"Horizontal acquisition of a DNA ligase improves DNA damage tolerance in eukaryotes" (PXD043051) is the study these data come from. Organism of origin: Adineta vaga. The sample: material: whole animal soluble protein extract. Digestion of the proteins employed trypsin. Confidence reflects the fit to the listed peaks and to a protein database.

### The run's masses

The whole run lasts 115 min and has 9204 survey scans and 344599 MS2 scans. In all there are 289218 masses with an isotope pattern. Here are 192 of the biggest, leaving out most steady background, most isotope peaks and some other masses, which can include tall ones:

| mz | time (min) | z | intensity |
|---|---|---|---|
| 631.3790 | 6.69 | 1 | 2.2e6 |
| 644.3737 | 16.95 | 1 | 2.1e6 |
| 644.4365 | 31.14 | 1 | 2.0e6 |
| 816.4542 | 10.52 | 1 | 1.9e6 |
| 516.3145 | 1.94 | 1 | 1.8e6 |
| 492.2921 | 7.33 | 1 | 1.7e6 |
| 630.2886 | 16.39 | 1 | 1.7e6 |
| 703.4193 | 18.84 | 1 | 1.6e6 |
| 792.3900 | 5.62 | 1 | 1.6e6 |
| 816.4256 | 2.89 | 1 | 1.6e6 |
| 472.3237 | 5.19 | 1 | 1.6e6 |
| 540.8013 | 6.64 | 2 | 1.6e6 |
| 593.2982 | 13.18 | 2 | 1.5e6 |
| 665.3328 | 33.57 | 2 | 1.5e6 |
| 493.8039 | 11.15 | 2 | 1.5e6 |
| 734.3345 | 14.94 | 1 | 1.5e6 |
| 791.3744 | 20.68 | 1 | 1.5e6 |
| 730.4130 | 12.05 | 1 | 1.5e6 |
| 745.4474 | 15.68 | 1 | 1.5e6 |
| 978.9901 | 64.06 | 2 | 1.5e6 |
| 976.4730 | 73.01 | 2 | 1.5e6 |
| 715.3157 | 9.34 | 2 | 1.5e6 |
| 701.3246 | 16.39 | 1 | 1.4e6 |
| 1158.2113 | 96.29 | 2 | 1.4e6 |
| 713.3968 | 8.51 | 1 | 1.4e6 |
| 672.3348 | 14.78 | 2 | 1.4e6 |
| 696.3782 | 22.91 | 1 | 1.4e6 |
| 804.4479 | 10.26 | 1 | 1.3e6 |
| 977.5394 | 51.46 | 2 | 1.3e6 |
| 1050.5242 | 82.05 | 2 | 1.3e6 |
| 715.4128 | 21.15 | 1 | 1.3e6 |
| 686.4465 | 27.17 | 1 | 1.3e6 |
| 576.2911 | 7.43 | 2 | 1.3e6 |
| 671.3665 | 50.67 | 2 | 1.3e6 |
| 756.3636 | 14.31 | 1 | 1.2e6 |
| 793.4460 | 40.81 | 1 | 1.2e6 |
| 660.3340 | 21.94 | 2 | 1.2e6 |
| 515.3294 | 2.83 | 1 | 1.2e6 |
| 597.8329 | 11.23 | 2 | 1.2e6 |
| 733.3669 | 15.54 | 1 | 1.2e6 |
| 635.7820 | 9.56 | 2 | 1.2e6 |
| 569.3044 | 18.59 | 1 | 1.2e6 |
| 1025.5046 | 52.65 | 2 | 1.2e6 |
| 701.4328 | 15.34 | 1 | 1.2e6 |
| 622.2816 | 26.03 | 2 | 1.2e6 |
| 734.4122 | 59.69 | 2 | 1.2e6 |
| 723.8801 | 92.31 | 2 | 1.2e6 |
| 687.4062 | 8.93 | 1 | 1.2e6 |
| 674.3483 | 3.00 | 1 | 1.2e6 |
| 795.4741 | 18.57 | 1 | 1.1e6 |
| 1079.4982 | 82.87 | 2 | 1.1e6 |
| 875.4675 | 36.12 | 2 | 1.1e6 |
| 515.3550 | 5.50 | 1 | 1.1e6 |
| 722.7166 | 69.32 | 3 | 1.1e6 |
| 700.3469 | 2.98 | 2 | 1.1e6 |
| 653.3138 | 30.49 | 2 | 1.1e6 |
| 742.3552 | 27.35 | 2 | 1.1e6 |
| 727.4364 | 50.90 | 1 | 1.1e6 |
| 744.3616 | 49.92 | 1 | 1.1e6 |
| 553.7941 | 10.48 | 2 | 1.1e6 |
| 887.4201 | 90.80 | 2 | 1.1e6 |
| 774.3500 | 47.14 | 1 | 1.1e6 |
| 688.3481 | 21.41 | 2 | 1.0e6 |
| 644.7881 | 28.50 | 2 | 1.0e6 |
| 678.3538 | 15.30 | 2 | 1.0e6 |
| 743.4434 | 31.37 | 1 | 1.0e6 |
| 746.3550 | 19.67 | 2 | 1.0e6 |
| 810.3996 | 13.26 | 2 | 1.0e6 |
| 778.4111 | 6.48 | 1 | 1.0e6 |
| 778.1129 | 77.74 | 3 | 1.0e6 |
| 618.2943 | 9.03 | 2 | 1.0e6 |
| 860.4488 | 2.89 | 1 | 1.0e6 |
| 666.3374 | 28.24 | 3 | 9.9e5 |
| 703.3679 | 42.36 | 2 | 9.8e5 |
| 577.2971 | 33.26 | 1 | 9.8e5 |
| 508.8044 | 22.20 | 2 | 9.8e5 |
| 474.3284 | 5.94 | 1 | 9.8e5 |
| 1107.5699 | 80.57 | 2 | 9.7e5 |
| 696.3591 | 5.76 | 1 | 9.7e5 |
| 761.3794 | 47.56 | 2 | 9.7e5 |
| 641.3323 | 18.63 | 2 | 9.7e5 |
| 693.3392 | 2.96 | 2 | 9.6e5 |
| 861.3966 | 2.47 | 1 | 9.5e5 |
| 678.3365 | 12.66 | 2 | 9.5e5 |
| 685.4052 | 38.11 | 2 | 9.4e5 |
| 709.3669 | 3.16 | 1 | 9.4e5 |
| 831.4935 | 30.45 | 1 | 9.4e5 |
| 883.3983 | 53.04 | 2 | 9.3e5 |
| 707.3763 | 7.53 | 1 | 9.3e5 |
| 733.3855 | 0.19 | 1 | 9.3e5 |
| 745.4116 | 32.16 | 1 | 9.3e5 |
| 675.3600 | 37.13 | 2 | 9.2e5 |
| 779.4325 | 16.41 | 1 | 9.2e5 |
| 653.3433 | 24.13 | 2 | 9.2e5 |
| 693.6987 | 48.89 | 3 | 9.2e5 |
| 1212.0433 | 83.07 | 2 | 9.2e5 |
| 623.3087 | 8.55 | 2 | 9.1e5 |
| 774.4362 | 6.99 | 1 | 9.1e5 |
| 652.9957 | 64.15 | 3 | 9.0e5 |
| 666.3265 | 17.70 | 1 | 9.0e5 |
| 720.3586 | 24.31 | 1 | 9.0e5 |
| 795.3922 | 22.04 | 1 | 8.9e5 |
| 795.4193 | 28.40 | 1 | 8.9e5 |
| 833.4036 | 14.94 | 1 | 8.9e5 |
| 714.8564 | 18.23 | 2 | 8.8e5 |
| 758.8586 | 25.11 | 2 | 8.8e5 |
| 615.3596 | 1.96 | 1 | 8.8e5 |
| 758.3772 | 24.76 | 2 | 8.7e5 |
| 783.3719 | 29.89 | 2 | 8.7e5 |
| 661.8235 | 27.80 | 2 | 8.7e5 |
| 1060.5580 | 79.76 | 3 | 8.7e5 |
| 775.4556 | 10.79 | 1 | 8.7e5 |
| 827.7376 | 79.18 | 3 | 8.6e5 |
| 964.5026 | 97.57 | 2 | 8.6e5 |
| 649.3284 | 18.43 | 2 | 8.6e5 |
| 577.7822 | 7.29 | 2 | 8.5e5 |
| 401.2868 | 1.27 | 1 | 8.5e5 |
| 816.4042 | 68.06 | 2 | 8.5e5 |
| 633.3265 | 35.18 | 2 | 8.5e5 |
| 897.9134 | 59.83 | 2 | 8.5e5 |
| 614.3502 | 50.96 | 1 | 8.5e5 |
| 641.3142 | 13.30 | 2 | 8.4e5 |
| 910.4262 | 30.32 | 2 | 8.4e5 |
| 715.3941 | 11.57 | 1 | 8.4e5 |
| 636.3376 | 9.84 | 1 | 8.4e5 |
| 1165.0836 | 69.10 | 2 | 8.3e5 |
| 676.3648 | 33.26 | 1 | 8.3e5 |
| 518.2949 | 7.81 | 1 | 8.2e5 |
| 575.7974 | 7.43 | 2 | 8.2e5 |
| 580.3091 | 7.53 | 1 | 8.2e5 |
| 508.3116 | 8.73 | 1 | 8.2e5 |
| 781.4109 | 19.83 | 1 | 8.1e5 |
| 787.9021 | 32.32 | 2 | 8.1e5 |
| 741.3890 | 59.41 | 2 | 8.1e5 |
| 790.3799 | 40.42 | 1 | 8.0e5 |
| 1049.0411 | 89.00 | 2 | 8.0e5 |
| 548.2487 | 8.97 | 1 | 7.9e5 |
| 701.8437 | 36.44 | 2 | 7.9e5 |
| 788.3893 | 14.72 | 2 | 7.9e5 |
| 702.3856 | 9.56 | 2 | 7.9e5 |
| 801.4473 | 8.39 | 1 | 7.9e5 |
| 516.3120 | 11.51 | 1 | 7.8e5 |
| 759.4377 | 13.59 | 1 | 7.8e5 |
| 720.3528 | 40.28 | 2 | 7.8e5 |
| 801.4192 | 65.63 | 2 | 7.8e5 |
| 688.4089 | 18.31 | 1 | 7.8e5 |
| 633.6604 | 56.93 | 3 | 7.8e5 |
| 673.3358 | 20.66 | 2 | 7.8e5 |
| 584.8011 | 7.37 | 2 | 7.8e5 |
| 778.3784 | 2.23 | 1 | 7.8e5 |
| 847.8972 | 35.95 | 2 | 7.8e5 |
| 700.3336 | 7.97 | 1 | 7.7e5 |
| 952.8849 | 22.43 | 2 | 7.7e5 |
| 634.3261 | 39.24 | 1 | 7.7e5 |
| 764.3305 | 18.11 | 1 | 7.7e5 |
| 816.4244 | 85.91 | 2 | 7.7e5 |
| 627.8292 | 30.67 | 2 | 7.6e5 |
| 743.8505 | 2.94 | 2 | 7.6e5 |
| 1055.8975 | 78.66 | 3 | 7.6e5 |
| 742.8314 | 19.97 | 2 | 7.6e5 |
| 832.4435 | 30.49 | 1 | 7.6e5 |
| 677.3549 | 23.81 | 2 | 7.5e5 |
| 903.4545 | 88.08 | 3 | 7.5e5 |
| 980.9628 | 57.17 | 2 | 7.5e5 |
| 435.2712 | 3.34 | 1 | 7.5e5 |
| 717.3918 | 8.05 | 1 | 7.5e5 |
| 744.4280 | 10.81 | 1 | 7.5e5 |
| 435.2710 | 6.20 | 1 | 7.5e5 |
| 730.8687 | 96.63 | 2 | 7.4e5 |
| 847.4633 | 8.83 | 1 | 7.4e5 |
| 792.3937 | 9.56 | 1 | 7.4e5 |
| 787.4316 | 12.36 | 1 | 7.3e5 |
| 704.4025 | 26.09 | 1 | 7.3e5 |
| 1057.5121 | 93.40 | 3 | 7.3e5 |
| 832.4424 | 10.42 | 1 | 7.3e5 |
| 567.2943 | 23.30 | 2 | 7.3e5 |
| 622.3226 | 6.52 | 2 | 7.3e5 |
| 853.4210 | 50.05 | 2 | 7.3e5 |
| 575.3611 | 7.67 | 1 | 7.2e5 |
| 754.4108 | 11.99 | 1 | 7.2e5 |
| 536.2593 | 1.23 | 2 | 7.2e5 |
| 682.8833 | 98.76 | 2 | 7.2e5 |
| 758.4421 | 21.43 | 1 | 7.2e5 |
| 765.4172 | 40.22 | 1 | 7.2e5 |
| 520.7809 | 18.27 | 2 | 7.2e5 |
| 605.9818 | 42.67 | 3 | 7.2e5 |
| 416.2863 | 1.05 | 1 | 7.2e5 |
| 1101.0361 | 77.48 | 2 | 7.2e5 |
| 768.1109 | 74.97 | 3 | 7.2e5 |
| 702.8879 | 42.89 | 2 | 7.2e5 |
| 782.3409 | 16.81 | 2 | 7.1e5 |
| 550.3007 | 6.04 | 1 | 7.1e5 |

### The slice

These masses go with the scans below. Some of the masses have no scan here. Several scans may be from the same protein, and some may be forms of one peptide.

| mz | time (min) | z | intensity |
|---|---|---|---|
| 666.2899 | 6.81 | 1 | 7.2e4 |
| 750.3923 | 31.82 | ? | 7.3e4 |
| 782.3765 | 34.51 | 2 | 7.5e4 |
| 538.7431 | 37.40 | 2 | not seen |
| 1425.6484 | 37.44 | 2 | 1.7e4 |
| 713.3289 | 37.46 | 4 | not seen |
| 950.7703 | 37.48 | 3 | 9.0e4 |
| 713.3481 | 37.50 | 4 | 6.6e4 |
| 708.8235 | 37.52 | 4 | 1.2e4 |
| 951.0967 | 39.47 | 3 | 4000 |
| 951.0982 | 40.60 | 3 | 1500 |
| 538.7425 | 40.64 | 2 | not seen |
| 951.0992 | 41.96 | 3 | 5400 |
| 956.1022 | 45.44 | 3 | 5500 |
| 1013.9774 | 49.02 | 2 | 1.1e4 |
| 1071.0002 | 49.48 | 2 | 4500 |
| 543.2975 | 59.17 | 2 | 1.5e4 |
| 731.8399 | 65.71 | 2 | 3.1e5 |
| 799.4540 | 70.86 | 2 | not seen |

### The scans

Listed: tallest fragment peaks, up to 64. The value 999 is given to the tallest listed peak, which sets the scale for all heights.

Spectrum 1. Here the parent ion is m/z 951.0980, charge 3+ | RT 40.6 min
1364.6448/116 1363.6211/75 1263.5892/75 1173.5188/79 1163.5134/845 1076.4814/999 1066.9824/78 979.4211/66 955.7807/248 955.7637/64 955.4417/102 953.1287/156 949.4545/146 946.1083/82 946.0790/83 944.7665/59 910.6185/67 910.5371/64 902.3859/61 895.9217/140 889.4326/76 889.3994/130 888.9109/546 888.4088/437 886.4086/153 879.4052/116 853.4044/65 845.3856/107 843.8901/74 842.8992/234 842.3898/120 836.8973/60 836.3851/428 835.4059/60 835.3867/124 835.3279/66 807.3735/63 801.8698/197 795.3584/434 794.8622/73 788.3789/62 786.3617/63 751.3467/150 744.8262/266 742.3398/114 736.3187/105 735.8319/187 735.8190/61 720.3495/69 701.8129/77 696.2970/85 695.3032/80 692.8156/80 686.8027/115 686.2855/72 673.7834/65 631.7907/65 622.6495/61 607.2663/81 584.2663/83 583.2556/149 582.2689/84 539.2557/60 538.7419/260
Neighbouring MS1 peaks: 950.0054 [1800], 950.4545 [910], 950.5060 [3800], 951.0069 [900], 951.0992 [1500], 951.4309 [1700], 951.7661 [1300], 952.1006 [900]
Matches:
- TNHYGHNSYVN[Deamidated]TVTVSPDGSLC[Carbamidomethyl]ASGGR (confidence 65%)
- TNHYGHN[Deamidated]SYVNTVTVSPDGSLC[Carbamidomethyl]ASGGR (confidence 10%)
- TN[Deamidated]HYGHNSYVNTVTVSPDGSLC[Carbamidomethyl]ASGGR (confidence 10%)
Identified fragments, assuming the first: y(6) (607.2663), y(7) (720.3495), y(8) (807.3735), y(10) (979.4211), y(11) (1076.4814), y(11)^2+ (538.7419), y(12) (1163.5134), y(12)^2+ (582.2689), y(13)^2+ (631.7907), y(14) (1363.6211), y(18)^2+ (889.4326), b(10) (1173.5188), b(12)^2+ (695.3032), b(13)^2+ (744.8262), b(14)^2+ (795.3584), b(16)^2+ (888.4088), b(12)-H2O^2+ (686.2855), b(13)-H2O^2+ (735.8190), b(13)-NH3^2+ (736.3187), b(14)-H2O^2+ (786.3617), b(15)-NH3^2+ (836.3851), b(16)-H2O^2+ (879.4052), b(16)^2+ 13C (888.9109)

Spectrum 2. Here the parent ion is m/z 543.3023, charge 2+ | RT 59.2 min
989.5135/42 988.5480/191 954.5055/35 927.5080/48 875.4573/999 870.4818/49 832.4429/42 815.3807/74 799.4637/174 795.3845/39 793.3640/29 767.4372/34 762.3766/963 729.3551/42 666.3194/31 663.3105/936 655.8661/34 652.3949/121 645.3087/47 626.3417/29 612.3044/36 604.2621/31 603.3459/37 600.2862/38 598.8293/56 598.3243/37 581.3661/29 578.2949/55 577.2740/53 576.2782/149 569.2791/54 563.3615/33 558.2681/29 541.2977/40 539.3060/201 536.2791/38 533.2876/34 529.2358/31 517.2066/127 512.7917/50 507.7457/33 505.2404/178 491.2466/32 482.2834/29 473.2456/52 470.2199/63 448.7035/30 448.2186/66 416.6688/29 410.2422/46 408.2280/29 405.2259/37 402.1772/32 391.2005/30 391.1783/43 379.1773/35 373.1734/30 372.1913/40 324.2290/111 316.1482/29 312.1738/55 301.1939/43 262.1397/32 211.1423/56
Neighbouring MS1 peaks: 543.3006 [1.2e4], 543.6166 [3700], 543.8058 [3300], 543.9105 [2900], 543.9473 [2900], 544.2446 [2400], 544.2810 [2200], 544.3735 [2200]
Matches:
- PLIVSAGWDK (confidence 99%)
Identified fragments: y(2) (262.1397), y(3) (448.2186), y(4) (505.2404), y(5) (576.2782), y(6) (663.3105), y(7) (762.3766), y(8) (875.4573), y(9) (988.5480), b(2) (211.1423), b(3) (324.2290), b(6) (581.3661), y(5)-H2O (558.2681), internal SAGW (402.1772)

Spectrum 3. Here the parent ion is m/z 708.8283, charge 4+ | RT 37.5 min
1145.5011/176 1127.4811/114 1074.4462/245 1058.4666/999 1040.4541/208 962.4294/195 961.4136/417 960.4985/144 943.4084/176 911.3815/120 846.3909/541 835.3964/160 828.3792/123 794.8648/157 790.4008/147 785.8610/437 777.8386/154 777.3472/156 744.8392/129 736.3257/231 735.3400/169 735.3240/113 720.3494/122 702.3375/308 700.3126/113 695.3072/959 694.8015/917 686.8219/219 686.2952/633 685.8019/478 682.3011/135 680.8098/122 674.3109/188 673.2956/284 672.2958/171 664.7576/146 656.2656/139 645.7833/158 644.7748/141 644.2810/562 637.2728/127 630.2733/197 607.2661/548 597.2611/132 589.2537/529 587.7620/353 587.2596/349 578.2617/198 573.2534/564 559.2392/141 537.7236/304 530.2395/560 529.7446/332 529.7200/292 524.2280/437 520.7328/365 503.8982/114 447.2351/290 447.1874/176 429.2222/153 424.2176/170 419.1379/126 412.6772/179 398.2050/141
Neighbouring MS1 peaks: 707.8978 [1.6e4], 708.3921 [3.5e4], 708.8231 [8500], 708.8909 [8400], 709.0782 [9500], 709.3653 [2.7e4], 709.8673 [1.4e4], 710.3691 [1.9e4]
Matches:
- TNHYGHNSYVNTVTVSPDGS[Dehydrated]LC[Carbamidomethyl]ASGGR (confidence 50%)
- TNHYGHNSYVNTVTVSPDGSLC[Carbamidomethyl]AS[Dehydrated]GGR (confidence 30%)
Identified fragments, assuming the first: y(5) (447.2351), y(6) (607.2661), y(7) (720.3494), y(9) (846.3909), y(10) (961.4136), y(11) (1058.4666), y(11)^2+ (529.7446), y(12) (1145.5011), y(12)^2+ (573.2534), b(7)^2+ (412.6772), b(8) (911.3815), b(9) (1074.4462), b(9)^2+ (537.7236), b(10)^2+ (587.2596), b(11)^2+ (644.2810), b(12)^2+ (694.8015), b(14)^2+ (794.8648), b(14)^3+ (530.2395), y(5)-H2O (429.2222), y(6)-H2O (589.2537), y(7)-H2O (702.3375), y(9)-H2O (828.3792), y(10)-H2O (943.4084), y(11)-H2O (1040.4541), y(11)-H2O^2+ (520.7328), y(12)-H2O (1127.4811), b(8)-H2O^2+ (447.1874), b(10)-H2O^2+ (578.2617), b(12)-H2O^2+ (685.8019), b(12)-NH3^2+ (686.2952), b(13)-H2O^2+ (735.3240), b(14)-H2O^2+ (785.8610), b(15)-H2O^2+ (835.3964), b(10)^2+ 13C (587.7620), b(12)^2+ 13C (695.3072)

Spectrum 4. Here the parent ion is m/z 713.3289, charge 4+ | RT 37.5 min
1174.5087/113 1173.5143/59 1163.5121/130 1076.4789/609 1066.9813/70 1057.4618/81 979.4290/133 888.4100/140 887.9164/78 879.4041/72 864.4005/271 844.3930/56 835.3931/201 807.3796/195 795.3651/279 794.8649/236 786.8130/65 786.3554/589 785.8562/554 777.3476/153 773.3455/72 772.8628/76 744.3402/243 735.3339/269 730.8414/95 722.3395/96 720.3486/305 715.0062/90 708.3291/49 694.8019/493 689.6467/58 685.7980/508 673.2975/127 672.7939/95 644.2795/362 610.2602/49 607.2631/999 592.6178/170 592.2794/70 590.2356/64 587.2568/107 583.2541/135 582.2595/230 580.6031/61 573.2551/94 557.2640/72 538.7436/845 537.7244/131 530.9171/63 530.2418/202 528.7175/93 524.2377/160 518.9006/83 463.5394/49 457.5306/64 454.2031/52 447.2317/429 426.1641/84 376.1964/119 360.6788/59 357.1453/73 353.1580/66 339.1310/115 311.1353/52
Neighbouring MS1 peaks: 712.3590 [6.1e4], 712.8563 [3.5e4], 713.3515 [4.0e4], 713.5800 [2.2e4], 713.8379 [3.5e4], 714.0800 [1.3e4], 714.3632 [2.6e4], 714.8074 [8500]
Matches:
- TNHYGHNSYVNTVTVSPDGSLC[Carbamidomethyl]ASGGR (confidence 99%)
Identified fragments: y(4) (376.1964), y(5) (447.2317), y(6) (607.2631), y(7) (720.3486), y(7)^2+ (360.6788), y(8) (807.3796), y(9) (864.4005), y(10) (979.4290), y(11) (1076.4789), y(11)^2+ (538.7436), y(12) (1163.5121), y(12)^2+ (582.2595), b(3) (353.1580), b(9)^2+ (537.7244), b(10) (1173.5143), b(10)^2+ (587.2568), b(11)^2+ (644.2795), b(12)^2+ (694.8019), b(12)^3+ (463.5394), b(13)^2+ (744.3402), b(14)^2+ (794.8649), b(14)^3+ (530.2418), b(15)^2+ (844.3930), b(16)^2+ (887.9164), b(16)^3+ (592.2794), y(6)-NH3 (590.2356), y(12)-H2O^2+ (573.2551), b(9)-H2O^2+ (528.7175), b(12)-H2O^2+ (685.7980), b(13)-H2O^2+ (735.3339), b(14)-H2O^2+ (785.8562), b(14)-NH3^2+ (786.3554), b(15)-H2O^2+ (835.3931), b(16)-NH3^2+ (879.4041), b(20)-NH3^2+ (1057.4618), b(14)^2+ 13C (795.3651), b(16)^2+ 13C (888.4100)

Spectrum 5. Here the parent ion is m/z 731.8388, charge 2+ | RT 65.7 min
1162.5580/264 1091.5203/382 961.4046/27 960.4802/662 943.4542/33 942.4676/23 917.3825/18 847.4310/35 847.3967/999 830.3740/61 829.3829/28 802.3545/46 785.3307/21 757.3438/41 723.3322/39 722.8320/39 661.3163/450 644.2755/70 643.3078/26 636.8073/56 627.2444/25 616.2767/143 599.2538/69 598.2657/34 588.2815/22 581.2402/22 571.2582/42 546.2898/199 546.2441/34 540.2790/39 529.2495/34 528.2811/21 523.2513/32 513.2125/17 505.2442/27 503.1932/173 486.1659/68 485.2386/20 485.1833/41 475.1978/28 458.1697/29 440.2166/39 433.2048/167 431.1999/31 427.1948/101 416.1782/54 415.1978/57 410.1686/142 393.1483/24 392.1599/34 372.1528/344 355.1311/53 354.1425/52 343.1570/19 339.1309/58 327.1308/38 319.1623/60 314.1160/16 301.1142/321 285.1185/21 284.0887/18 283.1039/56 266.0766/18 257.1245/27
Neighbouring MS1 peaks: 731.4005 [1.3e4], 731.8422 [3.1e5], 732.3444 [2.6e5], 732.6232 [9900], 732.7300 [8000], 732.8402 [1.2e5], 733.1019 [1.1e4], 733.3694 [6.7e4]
Matches:
- DGQAMLWDLNDGK (confidence 99%)
Identified fragments: y(3) (319.1623), y(4) (433.2048), y(5) (546.2898), y(6) (661.3163), y(7) (847.3967), y(8) (960.4802), y(9) (1091.5203), y(10) (1162.5580), b(3) (301.1142), b(4) (372.1528), b(5) (503.1932), b(6) (616.2767), b(7) (802.3545), b(8) (917.3825), y(4)-H2O (415.1978), y(4)-NH3 (416.1782), y(5)-H2O (528.2811), y(6)-H2O (643.3078), y(7)-H2O (829.3829), y(7)-NH3 (830.3740), y(8)-H2O (942.4676), y(8)-NH3 (943.4542), y(11)-H2O^2+ (636.8073), b(3)-H2O (283.1039), b(3)-NH3 (284.0887), b(4)-H2O (354.1425), b(5)-H2O (485.1833), b(5)-NH3 (486.1659), b(6)-H2O (598.2657), b(6)-NH3 (599.2538), b(7)-NH3 (785.3307), a(5) (475.1978), a(6) (588.2815), p-H2O^2+ (722.8320), internal GQA (257.1245), p-H2O^2+ 13C (723.3322)

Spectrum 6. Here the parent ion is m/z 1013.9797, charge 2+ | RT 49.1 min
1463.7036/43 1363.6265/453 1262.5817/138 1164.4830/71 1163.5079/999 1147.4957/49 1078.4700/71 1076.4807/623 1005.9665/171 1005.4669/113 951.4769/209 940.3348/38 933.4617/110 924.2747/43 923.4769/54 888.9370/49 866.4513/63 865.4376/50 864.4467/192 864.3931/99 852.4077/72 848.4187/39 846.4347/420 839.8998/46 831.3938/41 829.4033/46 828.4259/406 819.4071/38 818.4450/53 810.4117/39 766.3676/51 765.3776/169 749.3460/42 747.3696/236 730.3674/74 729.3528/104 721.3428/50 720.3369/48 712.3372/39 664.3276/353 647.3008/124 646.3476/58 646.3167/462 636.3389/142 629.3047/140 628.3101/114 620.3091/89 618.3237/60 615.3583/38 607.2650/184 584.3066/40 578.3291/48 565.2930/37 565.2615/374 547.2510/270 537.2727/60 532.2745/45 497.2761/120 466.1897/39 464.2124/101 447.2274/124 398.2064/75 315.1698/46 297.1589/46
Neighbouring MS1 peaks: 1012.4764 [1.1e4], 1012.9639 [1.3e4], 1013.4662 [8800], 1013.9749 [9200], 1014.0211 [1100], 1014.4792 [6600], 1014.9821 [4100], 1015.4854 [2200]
Compared with scan 4, this peptide measures about 823.34 Da lighter. Shared peaks include scan 4's y(5), y(6), y(7), y(9), y(11) and y(12).
Matches:
- SYVNTVTVSPDGSLC[Carbamidomethyl]ASGGR (confidence 99%)
Identified fragments: y(5) (447.2274), y(6) (607.2650), y(7) (720.3369), y(9) (864.3931), y(11) (1076.4807), y(12) (1163.5079), y(13) (1262.5817), y(14) (1363.6265), y(18)^2+ (888.9370), b(4) (464.2124), b(5) (565.2615), b(6) (664.3276), b(7) (765.3776), b(8) (864.4467), b(9) (951.4769), b(5)-H2O (547.2510), b(6)-H2O (646.3167), b(6)-NH3 (647.3008), b(7)-H2O (747.3696), b(8)-H2O (846.4347), b(9)-H2O (933.4617), a(6) (636.3389), a(9) (923.4769), p-NH3^2+ (1005.4669), p-NH3^2+ 13C (1005.9665)

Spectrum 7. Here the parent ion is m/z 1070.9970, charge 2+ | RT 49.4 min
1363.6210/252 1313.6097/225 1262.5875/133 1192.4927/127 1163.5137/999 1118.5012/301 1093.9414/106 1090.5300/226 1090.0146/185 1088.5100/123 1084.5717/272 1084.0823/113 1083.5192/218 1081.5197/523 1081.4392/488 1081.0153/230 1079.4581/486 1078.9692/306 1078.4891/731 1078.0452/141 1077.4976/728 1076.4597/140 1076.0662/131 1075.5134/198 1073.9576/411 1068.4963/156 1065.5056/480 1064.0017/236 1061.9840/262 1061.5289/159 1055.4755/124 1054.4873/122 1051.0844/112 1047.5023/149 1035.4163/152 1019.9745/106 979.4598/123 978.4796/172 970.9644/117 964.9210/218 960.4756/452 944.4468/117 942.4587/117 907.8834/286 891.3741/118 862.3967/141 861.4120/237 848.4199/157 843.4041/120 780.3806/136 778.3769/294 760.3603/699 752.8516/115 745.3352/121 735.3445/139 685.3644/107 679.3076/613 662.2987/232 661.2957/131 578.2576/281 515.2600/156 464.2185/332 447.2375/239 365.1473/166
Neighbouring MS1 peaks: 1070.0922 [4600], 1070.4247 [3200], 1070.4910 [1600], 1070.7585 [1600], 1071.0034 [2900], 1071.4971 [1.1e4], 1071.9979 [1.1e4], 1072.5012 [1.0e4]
Relative to scan 6, the neutral mass is about 114.03 Da heavier. Shared peaks include scan 6's y(5), y(11), y(12), y(13) and y(14). Shifted by that mass: scan 6's b(4) to 578.2576 (b(5) here), b(5) to 679.3076 (b(6) here), b(6) to 778.3769 (b(7) here), b(8) to 978.4796 (b(9) here), b(9) to 1065.5056 (b(10) here).
Matches:
- NSYVNTVTVSPDGSLC[Carbamidomethyl]ASGGR (confidence 90%)
Identified fragments: y(5) (447.2375), y(11) (1076.4597), y(12) (1163.5137), y(13) (1262.5875), y(14) (1363.6210), b(3) (365.1473), b(4) (464.2185), b(5) (578.2576), b(6) (679.3076), b(7) (778.3769), b(9) (978.4796), b(10) (1065.5056), b(6)-H2O (661.2957), b(7)-H2O (760.3603), b(8)-H2O (861.4120), b(8)-NH3 (862.3967), b(9)-H2O (960.4756), b(10)-H2O (1047.5023), p-H2O^2+ (1061.9840)

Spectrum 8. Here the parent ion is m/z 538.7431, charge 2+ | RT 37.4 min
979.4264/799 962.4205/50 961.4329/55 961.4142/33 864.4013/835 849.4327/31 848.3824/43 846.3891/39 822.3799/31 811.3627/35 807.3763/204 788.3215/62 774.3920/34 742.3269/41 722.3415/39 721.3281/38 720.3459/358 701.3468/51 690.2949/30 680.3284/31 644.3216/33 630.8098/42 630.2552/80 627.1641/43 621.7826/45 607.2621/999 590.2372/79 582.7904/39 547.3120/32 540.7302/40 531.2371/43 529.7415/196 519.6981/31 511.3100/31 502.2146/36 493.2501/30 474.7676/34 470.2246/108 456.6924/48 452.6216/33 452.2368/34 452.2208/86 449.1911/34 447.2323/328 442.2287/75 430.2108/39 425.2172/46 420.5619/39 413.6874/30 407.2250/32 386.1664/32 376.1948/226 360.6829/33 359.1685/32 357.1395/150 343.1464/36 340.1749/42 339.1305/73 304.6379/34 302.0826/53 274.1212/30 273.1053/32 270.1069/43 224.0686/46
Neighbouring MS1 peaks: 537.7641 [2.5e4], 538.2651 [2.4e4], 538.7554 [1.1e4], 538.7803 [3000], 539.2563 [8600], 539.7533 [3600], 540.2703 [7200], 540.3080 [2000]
Compared with scan 6, this peptide measures about 950.47 Da lighter. Recurring here: that scan's y(5), y(6), y(7) and y(9).
Matches:
- PDGSLC[Carbamidomethyl]ASGGR (confidence 99%)
Identified fragments: y(4) (376.1948), y(5) (447.2323), y(6) (607.2621), y(7) (720.3459), y(8) (807.3763), y(9) (864.4013), y(10) (979.4264), b(3) (270.1069), b(4) (357.1395), b(5) (470.2246), b(6) (630.2552), b(8) (788.3215), y(4)-NH3 (359.1685), y(5)-NH3 (430.2108), y(6)-NH3 (590.2372), y(9)-H2O (846.3891), y(10)-H2O (961.4142), b(4)-H2O (339.1305), b(5)-H2O (452.2208), a(5) (442.2287), p-H2O^2+ (529.7415), internal LC[Carbamidomethyl] (274.1212)

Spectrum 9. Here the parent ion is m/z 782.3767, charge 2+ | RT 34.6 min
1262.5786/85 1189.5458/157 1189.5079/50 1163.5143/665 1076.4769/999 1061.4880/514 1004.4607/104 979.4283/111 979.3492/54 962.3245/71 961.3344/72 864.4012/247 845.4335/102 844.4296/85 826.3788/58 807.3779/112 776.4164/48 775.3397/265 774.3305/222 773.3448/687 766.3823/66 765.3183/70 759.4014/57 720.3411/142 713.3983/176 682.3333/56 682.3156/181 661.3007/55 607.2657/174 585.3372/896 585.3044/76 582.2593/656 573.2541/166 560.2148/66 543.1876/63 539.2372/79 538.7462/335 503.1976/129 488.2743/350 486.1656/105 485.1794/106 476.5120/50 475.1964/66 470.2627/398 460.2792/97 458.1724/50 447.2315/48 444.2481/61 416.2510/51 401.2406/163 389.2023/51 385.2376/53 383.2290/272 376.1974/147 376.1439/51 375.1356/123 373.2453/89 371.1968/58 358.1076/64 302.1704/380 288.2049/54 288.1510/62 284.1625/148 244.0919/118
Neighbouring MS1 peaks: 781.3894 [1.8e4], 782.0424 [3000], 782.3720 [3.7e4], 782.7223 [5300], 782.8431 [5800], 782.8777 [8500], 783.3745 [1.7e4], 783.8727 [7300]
Relative to scan 6, this peptide measures about 463.21 Da lighter. Recurring here: that scan's y(5), y(6), y(7), y(9), y(11), y(12) and y(13). Moved by the same mass: that scan's b(7) to 302.1704 (b(3) here), b(8) to 401.2406 (b(4) here), b(9) to 488.2743 (b(5) here).
Matches:
- TVTVSPDGSLC[Carbamidomethyl]ASGGR (confidence 99%)
Identified fragments: y(4) (376.1974), y(5) (447.2315), y(6) (607.2657), y(7) (720.3411), y(8) (807.3779), y(9) (864.4012), y(10) (979.4283), y(11) (1076.4769), y(11)^2+ (538.7462), y(12) (1163.5143), y(12)^2+ (582.2593), y(13) (1262.5786), y(14)^2+ (682.3156), b(3) (302.1704), b(4) (401.2406), b(5) (488.2743), y(12)-H2O^2+ (573.2541), b(3)-H2O (284.1625), b(4)-H2O (383.2290), b(5)-H2O (470.2627), b(7)-H2O (682.3333), a(4) (373.2453), a(5) (460.2792)

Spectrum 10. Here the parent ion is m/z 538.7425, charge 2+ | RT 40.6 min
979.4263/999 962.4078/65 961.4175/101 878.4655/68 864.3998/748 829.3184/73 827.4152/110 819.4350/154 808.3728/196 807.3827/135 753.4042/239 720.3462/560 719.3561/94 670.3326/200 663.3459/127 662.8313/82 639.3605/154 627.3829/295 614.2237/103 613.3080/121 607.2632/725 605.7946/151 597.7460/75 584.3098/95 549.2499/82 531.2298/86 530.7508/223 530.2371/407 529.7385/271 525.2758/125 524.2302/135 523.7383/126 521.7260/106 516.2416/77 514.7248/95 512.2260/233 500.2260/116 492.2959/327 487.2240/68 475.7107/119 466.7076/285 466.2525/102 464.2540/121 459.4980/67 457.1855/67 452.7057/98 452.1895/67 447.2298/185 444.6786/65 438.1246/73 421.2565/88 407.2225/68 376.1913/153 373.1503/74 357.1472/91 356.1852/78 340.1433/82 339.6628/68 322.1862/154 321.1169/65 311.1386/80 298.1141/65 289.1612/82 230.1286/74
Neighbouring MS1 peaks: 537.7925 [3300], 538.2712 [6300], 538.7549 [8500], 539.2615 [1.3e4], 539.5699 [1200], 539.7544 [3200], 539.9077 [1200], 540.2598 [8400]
Same precursor as scan 8, but 3 min later. Recurring here: that scan's b(4), y(4), y(5), y(6), y(7), y(8), y(9) and y(10).
Matches:
- PDGSLC[Carbamidomethyl]ASGGR (confidence 99%)
Identified fragments: y(3) (289.1612), y(4) (376.1913), y(5) (447.2298), y(6) (607.2632), y(7) (720.3462), y(8) (807.3827), y(9) (864.3998), y(10) (979.4263), b(4) (357.1472), y(10)-H2O (961.4175), y(10)-NH3 (962.4078), p-H2O^2+ (529.7385), p-NH3^2+ (530.2371)

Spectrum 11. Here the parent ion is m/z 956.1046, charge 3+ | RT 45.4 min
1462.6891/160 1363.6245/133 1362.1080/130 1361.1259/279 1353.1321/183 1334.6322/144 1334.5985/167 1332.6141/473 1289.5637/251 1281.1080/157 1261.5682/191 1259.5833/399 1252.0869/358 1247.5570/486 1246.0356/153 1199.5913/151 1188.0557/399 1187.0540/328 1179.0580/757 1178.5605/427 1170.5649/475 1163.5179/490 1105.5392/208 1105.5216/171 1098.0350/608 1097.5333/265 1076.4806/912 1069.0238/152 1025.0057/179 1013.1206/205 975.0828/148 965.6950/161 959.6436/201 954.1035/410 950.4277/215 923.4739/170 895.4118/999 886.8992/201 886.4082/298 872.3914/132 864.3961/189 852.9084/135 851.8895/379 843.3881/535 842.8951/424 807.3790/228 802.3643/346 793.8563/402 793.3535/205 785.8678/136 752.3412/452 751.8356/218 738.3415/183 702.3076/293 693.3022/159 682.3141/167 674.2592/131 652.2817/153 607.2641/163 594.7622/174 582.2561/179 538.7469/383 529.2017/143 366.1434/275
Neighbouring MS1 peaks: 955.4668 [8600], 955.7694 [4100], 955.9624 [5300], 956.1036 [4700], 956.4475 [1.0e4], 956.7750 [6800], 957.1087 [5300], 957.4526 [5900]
Matches:
- TNH[Oxidation]YGHNSYVNTVTVSPDGSLC[Carbamidomethyl]ASGGR (confidence 20%)
- TNHYGH[Oxidation]NSYVNTVTVSPDGSLC[Carbamidomethyl]ASGGR (confidence 20%)
Identified fragments, assuming the first: y(6) (607.2641), y(8) (807.3790), y(9) (864.3961), y(11) (1076.4806), y(11)^2+ (538.7469), y(12) (1163.5179), y(12)^2+ (582.2561), y(14) (1363.6245), y(14)^2+ (682.3141), y(15) (1462.6891), b(11)^2+ (652.2817), b(13)^2+ (752.3412), b(23)^2+ (1246.0356), b(24)^2+ (1289.5637), b(14)-H2O^2+ (793.8563), b(15)-H2O^2+ (843.3881), b(16)-H2O^2+ (886.8992), p-NH3^3+ (950.4277)

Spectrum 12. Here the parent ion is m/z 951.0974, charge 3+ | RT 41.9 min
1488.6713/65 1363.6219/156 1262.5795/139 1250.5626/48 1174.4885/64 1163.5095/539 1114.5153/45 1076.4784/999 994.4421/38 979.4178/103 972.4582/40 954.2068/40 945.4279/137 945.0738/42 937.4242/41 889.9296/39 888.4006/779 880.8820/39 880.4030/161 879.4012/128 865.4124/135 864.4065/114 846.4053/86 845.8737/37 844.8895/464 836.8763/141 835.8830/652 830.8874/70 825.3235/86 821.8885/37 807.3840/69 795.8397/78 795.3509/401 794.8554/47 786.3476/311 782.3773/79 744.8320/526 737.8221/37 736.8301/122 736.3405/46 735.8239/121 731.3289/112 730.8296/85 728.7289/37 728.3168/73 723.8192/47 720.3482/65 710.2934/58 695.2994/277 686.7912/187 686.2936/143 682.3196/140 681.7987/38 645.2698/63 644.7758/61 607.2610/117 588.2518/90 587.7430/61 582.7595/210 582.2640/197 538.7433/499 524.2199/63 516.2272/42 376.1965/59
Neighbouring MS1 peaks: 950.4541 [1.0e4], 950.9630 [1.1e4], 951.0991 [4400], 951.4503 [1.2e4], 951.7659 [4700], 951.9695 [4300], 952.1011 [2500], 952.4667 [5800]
Compared with scan 4, this peptide measures about 0.98 Da heavier. Recurring here: scan 4's y(7), y(8), y(9), y(10), y(11), y(11)^2+, y(12) and y(12)^2+. Shifted by that mass, divided by the ion's charge: scan 4's b(10) to 1174.4885, b(10)^2+ to 587.7430, b(11)^2+ to 644.7758, b(12)^2+ to 695.2994, b(13)^2+ to 744.8320.
Matches:
- TNHYGHN[Deamidated]SYVNTVTVSPDGSLC[Carbamidomethyl]ASGGR (confidence 90%)
- TN[Deamidated]HYGHNSYVNTVTVSPDGSLC[Carbamidomethyl]ASGGR (confidence 5%)
Identified fragments, assuming the first: y(4) (376.1965), y(6) (607.2610), y(7) (720.3482), y(8) (807.3840), y(9) (864.4065), y(10) (979.4178), y(11) (1076.4784), y(11)^2+ (538.7433), y(12) (1163.5095), y(12)^2+ (582.2640), y(13) (1262.5795), y(14) (1363.6219), y(14)^2+ (682.3196), y(16)^2+ (782.3773), b(4) (516.2272), b(6) (710.2934), b(7) (825.3235), b(10) (1174.4885), b(10)^2+ (587.7430), b(11)^2+ (644.7758), b(12)^2+ (695.2994), b(13) (1488.6713), b(13)^2+ (744.8320), b(14)^2+ (795.3509), b(15)^2+ (844.8895), b(16)^2+ (888.4006), b(18)^2+ (994.4421), y(9)-H2O (846.4053), y(17)-NH3^2+ (830.8874), y(18)-NH3^2+ (880.4030), b(12)-H2O^2+ (686.2936), b(12)-NH3^2+ (686.7912), b(13)-H2O^2+ (735.8239), b(14)-H2O^2+ (786.3476), b(15)-H2O^2+ (835.8830), b(16)-H2O^2+ (879.4012), b(21)-NH3^2+ (1114.5153), p-H2O^3+ (945.0738), p-NH3^3+ (945.4279)

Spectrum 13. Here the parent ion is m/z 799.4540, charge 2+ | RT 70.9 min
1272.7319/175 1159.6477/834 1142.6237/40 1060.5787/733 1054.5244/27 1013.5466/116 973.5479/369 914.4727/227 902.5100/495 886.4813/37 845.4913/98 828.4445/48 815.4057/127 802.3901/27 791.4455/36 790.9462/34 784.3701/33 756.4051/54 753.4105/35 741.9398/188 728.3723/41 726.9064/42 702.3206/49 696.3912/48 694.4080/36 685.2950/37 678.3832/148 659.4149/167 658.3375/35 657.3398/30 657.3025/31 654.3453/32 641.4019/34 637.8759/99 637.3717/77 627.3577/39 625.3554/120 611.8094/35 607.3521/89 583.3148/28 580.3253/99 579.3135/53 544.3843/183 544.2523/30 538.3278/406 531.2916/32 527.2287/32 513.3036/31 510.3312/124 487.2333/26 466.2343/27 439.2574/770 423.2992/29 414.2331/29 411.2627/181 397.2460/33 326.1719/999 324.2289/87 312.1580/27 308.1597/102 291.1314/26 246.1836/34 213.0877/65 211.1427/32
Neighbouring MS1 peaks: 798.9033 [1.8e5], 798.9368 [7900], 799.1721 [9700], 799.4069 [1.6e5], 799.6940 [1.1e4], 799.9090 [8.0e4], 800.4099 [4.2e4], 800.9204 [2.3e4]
Matches:
- DPLIVSAGWDK[Carbamidomethyl]LVK (confidence 75%)
Identified fragments: y(2) (246.1836), y(4) (544.3843), y(5) (659.4149), y(6) (845.4913), y(7) (902.5100), y(8) (973.5479), y(9) (1060.5787), y(10) (1159.6477), y(10)^2+ (580.3253), y(11) (1272.7319), y(13)^2+ (741.9398), b(2) (213.0877), b(3) (326.1719), b(4) (439.2574), b(5) (538.3278), b(6) (625.3554), b(7) (696.3912), b(8) (753.4105), b(10) (1054.5244), y(5)-H2O (641.4019), y(10)-NH3 (1142.6237), b(3)-H2O (308.1597), b(6)-H2O (607.3521), b(7)-H2O (678.3832), b(11)-NH3^2+ (611.8094), a(4) (411.2627), a(5) (510.3312), p-NH3^2+ (790.9462), internal PL (211.1427), internal PLI (324.2289), internal DK[Carbamidomethyl]L (414.2331), internal PLIV (423.2992), internal WDK[Carbamidomethyl] (487.2333), internal DK[Carbamidomethyl]LV (513.3036), internal GWDK[Carbamidomethyl] (544.2523), p-NH3^2+ 13C (791.4455)

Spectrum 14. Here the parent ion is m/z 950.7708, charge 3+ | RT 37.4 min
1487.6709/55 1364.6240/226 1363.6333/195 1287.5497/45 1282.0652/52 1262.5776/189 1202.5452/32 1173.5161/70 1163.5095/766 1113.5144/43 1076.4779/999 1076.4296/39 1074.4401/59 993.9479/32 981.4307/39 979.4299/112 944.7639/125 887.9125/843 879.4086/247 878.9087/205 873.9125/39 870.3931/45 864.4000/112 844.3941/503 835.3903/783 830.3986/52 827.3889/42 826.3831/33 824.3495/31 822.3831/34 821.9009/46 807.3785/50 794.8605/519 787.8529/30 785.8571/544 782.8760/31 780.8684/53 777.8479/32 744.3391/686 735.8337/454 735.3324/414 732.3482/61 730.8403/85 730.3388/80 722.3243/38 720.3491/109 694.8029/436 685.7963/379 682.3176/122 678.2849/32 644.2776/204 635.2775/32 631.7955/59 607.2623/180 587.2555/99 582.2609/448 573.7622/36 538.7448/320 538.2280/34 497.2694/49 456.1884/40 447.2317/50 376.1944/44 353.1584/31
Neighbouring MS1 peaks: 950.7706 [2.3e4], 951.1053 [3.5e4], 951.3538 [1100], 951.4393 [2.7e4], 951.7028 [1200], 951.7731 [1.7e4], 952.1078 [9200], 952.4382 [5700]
Same neutral mass as scan 4, at another charge and at about the same time. Recurring here: that scan's y(7), y(8), y(9), y(10), y(11), y(11)^2+, y(12) and y(12)^2+.
Matches:
- TNHYGHNSYVNTVTVSPDGSLC[Carbamidomethyl]ASGGR (confidence 99%)
Identified fragments: y(4) (376.1944), y(5) (447.2317), y(6) (607.2623), y(7) (720.3491), y(8) (807.3785), y(9) (864.4000), y(10) (979.4299), y(11) (1076.4779), y(11)^2+ (538.7448), y(12) (1163.5095), y(12)^2+ (582.2609), y(13) (1262.5776), y(13)^2+ (631.7955), y(14) (1363.6333), y(14)^2+ (682.3176), b(3) (353.1584), b(7) (824.3495), b(8)^2+ (456.1884), b(9) (1074.4401), b(10) (1173.5161), b(10)^2+ (587.2555), b(11) (1287.5497), b(11)^2+ (644.2776), b(12)^2+ (694.8029), b(13) (1487.6709), b(13)^2+ (744.3391), b(14)^2+ (794.8605), b(15)^2+ (844.3941), b(16)^2+ (887.9125), b(18)^2+ (993.9479), b(22)^2+ (1202.5452), y(17)-H2O^2+ (830.3986), b(11)-H2O^2+ (635.2775), b(12)-H2O^2+ (685.7963), b(13)-H2O^2+ (735.3324), b(13)-NH3^2+ (735.8337), b(14)-H2O^2+ (785.8571), b(15)-H2O^2+ (835.3903), b(16)-H2O^2+ (878.9087), b(16)-NH3^2+ (879.4086), b(21)-H2O^2+ (1113.5144), p-H2O^3+ (944.7639)

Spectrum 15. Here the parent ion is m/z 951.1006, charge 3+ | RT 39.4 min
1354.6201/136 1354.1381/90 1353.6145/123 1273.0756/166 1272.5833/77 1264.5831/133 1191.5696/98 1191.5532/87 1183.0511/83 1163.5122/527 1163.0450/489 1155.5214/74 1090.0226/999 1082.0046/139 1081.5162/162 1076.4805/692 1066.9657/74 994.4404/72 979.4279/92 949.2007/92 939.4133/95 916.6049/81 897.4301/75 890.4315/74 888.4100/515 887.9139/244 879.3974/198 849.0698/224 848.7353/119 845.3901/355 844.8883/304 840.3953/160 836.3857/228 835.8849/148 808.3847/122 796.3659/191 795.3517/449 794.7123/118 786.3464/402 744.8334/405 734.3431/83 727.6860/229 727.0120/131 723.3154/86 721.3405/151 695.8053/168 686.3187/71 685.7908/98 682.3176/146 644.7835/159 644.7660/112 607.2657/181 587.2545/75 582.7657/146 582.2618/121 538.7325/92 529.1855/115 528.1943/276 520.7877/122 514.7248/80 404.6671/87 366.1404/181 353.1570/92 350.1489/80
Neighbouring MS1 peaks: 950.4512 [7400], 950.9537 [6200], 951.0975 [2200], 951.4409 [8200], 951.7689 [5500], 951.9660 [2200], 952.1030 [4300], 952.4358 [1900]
The same precursor as scan 12, but 3 min earlier. A modification may sit on another residue here, which would move the fragments between the two sites. The peaks in common include scan 12's b(18)^2+, y(6), y(10), y(11), y(11)^2+, y(12), y(12)^2+ and y(14)^2+.
Matches:
- TNHYGHNSYVN[Deamidated]TVTVSPDGSLC[Carbamidomethyl]ASGGR (confidence 75%)
- TNHYGHN[Deamidated]SYVNTVTVSPDGSLC[Carbamidomethyl]ASGGR (confidence 15%)
Identified fragments, assuming the first: y(6) (607.2657), y(10) (979.4279), y(11) (1076.4805), y(11)^2+ (538.7325), y(12) (1163.5122), y(12)^2+ (582.2618), y(14)^2+ (682.3176), b(3) (353.1570), b(10)^2+ (587.2545), b(11)^2+ (644.7660), b(13)^2+ (744.8334), b(14)^2+ (795.3517), b(15)^2+ (844.8883), b(16)^2+ (888.4100), b(18)^2+ (994.4404), b(14)-H2O^2+ (786.3464), b(15)-H2O^2+ (835.8849), b(15)-NH3^2+ (836.3857), b(16)-H2O^2+ (879.3974), b(24)-H2O^2+ (1273.0756), y(12)^2+ 13C (582.7657), b(15)^2+ 13C (845.3901)

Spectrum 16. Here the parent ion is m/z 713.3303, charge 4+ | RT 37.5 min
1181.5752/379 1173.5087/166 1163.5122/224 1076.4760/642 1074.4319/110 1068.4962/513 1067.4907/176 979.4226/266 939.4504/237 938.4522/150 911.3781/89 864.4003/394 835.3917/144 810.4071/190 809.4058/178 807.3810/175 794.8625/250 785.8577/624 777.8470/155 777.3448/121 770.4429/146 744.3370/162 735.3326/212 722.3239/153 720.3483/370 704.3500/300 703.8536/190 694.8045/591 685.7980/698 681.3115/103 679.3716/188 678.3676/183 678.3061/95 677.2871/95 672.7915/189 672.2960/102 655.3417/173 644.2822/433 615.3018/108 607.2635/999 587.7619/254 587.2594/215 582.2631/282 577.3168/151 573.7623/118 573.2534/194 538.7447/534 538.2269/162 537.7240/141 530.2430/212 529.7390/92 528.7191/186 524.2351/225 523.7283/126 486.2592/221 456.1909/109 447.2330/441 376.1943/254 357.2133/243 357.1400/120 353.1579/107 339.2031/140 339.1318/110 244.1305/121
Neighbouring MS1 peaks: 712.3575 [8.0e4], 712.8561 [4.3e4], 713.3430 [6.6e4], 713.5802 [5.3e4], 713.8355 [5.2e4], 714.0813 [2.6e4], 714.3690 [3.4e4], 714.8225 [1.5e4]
The same neutral mass as scan 14, at another charge and at about the same time. Shared peaks include scan 14's y(7), y(8), y(9), y(10), y(11), y(11)^2+, y(12) and y(12)^2+.
Matches:
- TNHYGHNSYVNTVTVSPDGSLC[Carbamidomethyl]ASGGR (confidence 99%)
Identified fragments: y(4) (376.1943), y(5) (447.2330), y(6) (607.2635), y(7) (720.3483), y(8) (807.3810), y(9) (864.4003), y(10) (979.4226), y(11) (1076.4760), y(11)^2+ (538.7447), y(12) (1163.5122), y(12)^2+ (582.2631), b(3) (353.1579), b(8) (911.3781), b(8)^2+ (456.1909), b(9) (1074.4319), b(9)^2+ (537.7240), b(10) (1173.5087), b(10)^2+ (587.2594), b(11)^2+ (644.2822), b(12)^2+ (694.8045), b(13)^2+ (744.3370), b(14)^2+ (794.8625), b(14)^3+ (530.2430), y(11)-H2O^2+ (529.7390), y(12)-H2O^2+ (573.2534), b(9)-H2O^2+ (528.7191), b(12)-H2O^2+ (685.7980), b(13)-H2O^2+ (735.3326), b(14)-H2O^2+ (785.8577), b(15)-H2O^2+ (835.3917), internal SPDG (357.1400), b(9)^2+ 13C (538.2269), b(10)^2+ 13C (587.7619)

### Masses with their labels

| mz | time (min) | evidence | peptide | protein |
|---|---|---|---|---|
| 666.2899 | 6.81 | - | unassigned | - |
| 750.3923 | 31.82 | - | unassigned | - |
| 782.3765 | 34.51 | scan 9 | TVTVSPDGSLC[Carbamidomethyl]ASGGR | Small ribosomal subunit protein RACK1 (A0A816CL93) |
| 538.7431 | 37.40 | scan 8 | PDGSLC[Carbamidomethyl]ASGGR | Small ribosomal subunit protein RACK1 (A0A816CL93) |
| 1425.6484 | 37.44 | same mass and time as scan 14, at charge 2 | TNHYGHNSYVNTVTVSPDGSLC[Carbamidomethyl]ASGGR | Small ribosomal subunit protein RACK1 (A0A816CL93) |
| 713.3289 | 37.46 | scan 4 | TNHYGHNSYVNTVTVSPDGSLC[Carbamidomethyl]ASGGR | Small ribosomal subunit protein RACK1 (A0A816CL93) |
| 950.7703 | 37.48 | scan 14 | TNHYGHNSYVNTVTVSPDGSLC[Carbamidomethyl]ASGGR | Small ribosomal subunit protein RACK1 (A0A816CL93) |
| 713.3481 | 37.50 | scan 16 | TNHYGHNSYVNTVTVSPDGSLC[Carbamidomethyl]ASGGR | Small ribosomal subunit protein RACK1 (A0A816CL93) |
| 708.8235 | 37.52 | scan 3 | TNHYGHNSYVNTVTVSPDGS[Dehydrated]LC[Carbamidomethyl]ASGGR (site uncertain) | Small ribosomal subunit protein RACK1 (A0A816CL93) |
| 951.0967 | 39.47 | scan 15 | TNHYGHNSYVN[Deamidated]TVTVSPDGSLC[Carbamidomethyl]ASGGR (site uncertain) | Small ribosomal subunit protein RACK1 (A0A816CL93) |
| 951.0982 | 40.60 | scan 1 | TNHYGHNSYVN[Deamidated]TVTVSPDGSLC[Carbamidomethyl]ASGGR (site uncertain) | Small ribosomal subunit protein RACK1 (A0A816CL93) |
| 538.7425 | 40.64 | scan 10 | PDGSLC[Carbamidomethyl]ASGGR | Small ribosomal subunit protein RACK1 (A0A816CL93) |
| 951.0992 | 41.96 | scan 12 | TNHYGHN[Deamidated]SYVNTVTVSPDGSLC[Carbamidomethyl]ASGGR (site uncertain) | Small ribosomal subunit protein RACK1 (A0A816CL93) |
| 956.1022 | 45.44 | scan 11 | TNH[Oxidation]YGHNSYVNTVTVSPDGSLC[Carbamidomethyl]ASGGR (only a guess) | Small ribosomal subunit protein RACK1 (A0A816CL93), if the peptide is right |
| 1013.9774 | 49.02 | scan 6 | SYVNTVTVSPDGSLC[Carbamidomethyl]ASGGR | Small ribosomal subunit protein RACK1 (A0A816CL93) |
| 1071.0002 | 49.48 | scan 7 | NSYVNTVTVSPDGSLC[Carbamidomethyl]ASGGR | Small ribosomal subunit protein RACK1 (A0A816CL93) |
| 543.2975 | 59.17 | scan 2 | PLIVSAGWDK | Small ribosomal subunit protein RACK1 (A0A816CL93) |
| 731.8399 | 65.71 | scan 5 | DGQAMLWDLNDGK | Small ribosomal subunit protein RACK1 (A0A816CL93) |
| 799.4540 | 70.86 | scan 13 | DPLIVSAGWDK[Carbamidomethyl]LVK (uncertain) | Small ribosomal subunit protein RACK1 (A0A816CL93), if the peptide is right |

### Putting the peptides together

- Scans 1, 2, 3, 4, 5, 6, 7, 8, 9, 10, 12, 14, 15 and 16: 7 peptides of Small ribosomal subunit protein RACK1 (BJG266_LOCUS23720, A0A816CL93, Adineta steineri). These scans cover residues 170-179 and 193-232 of its 312 residues. Scans 11 and 13 may belong here too.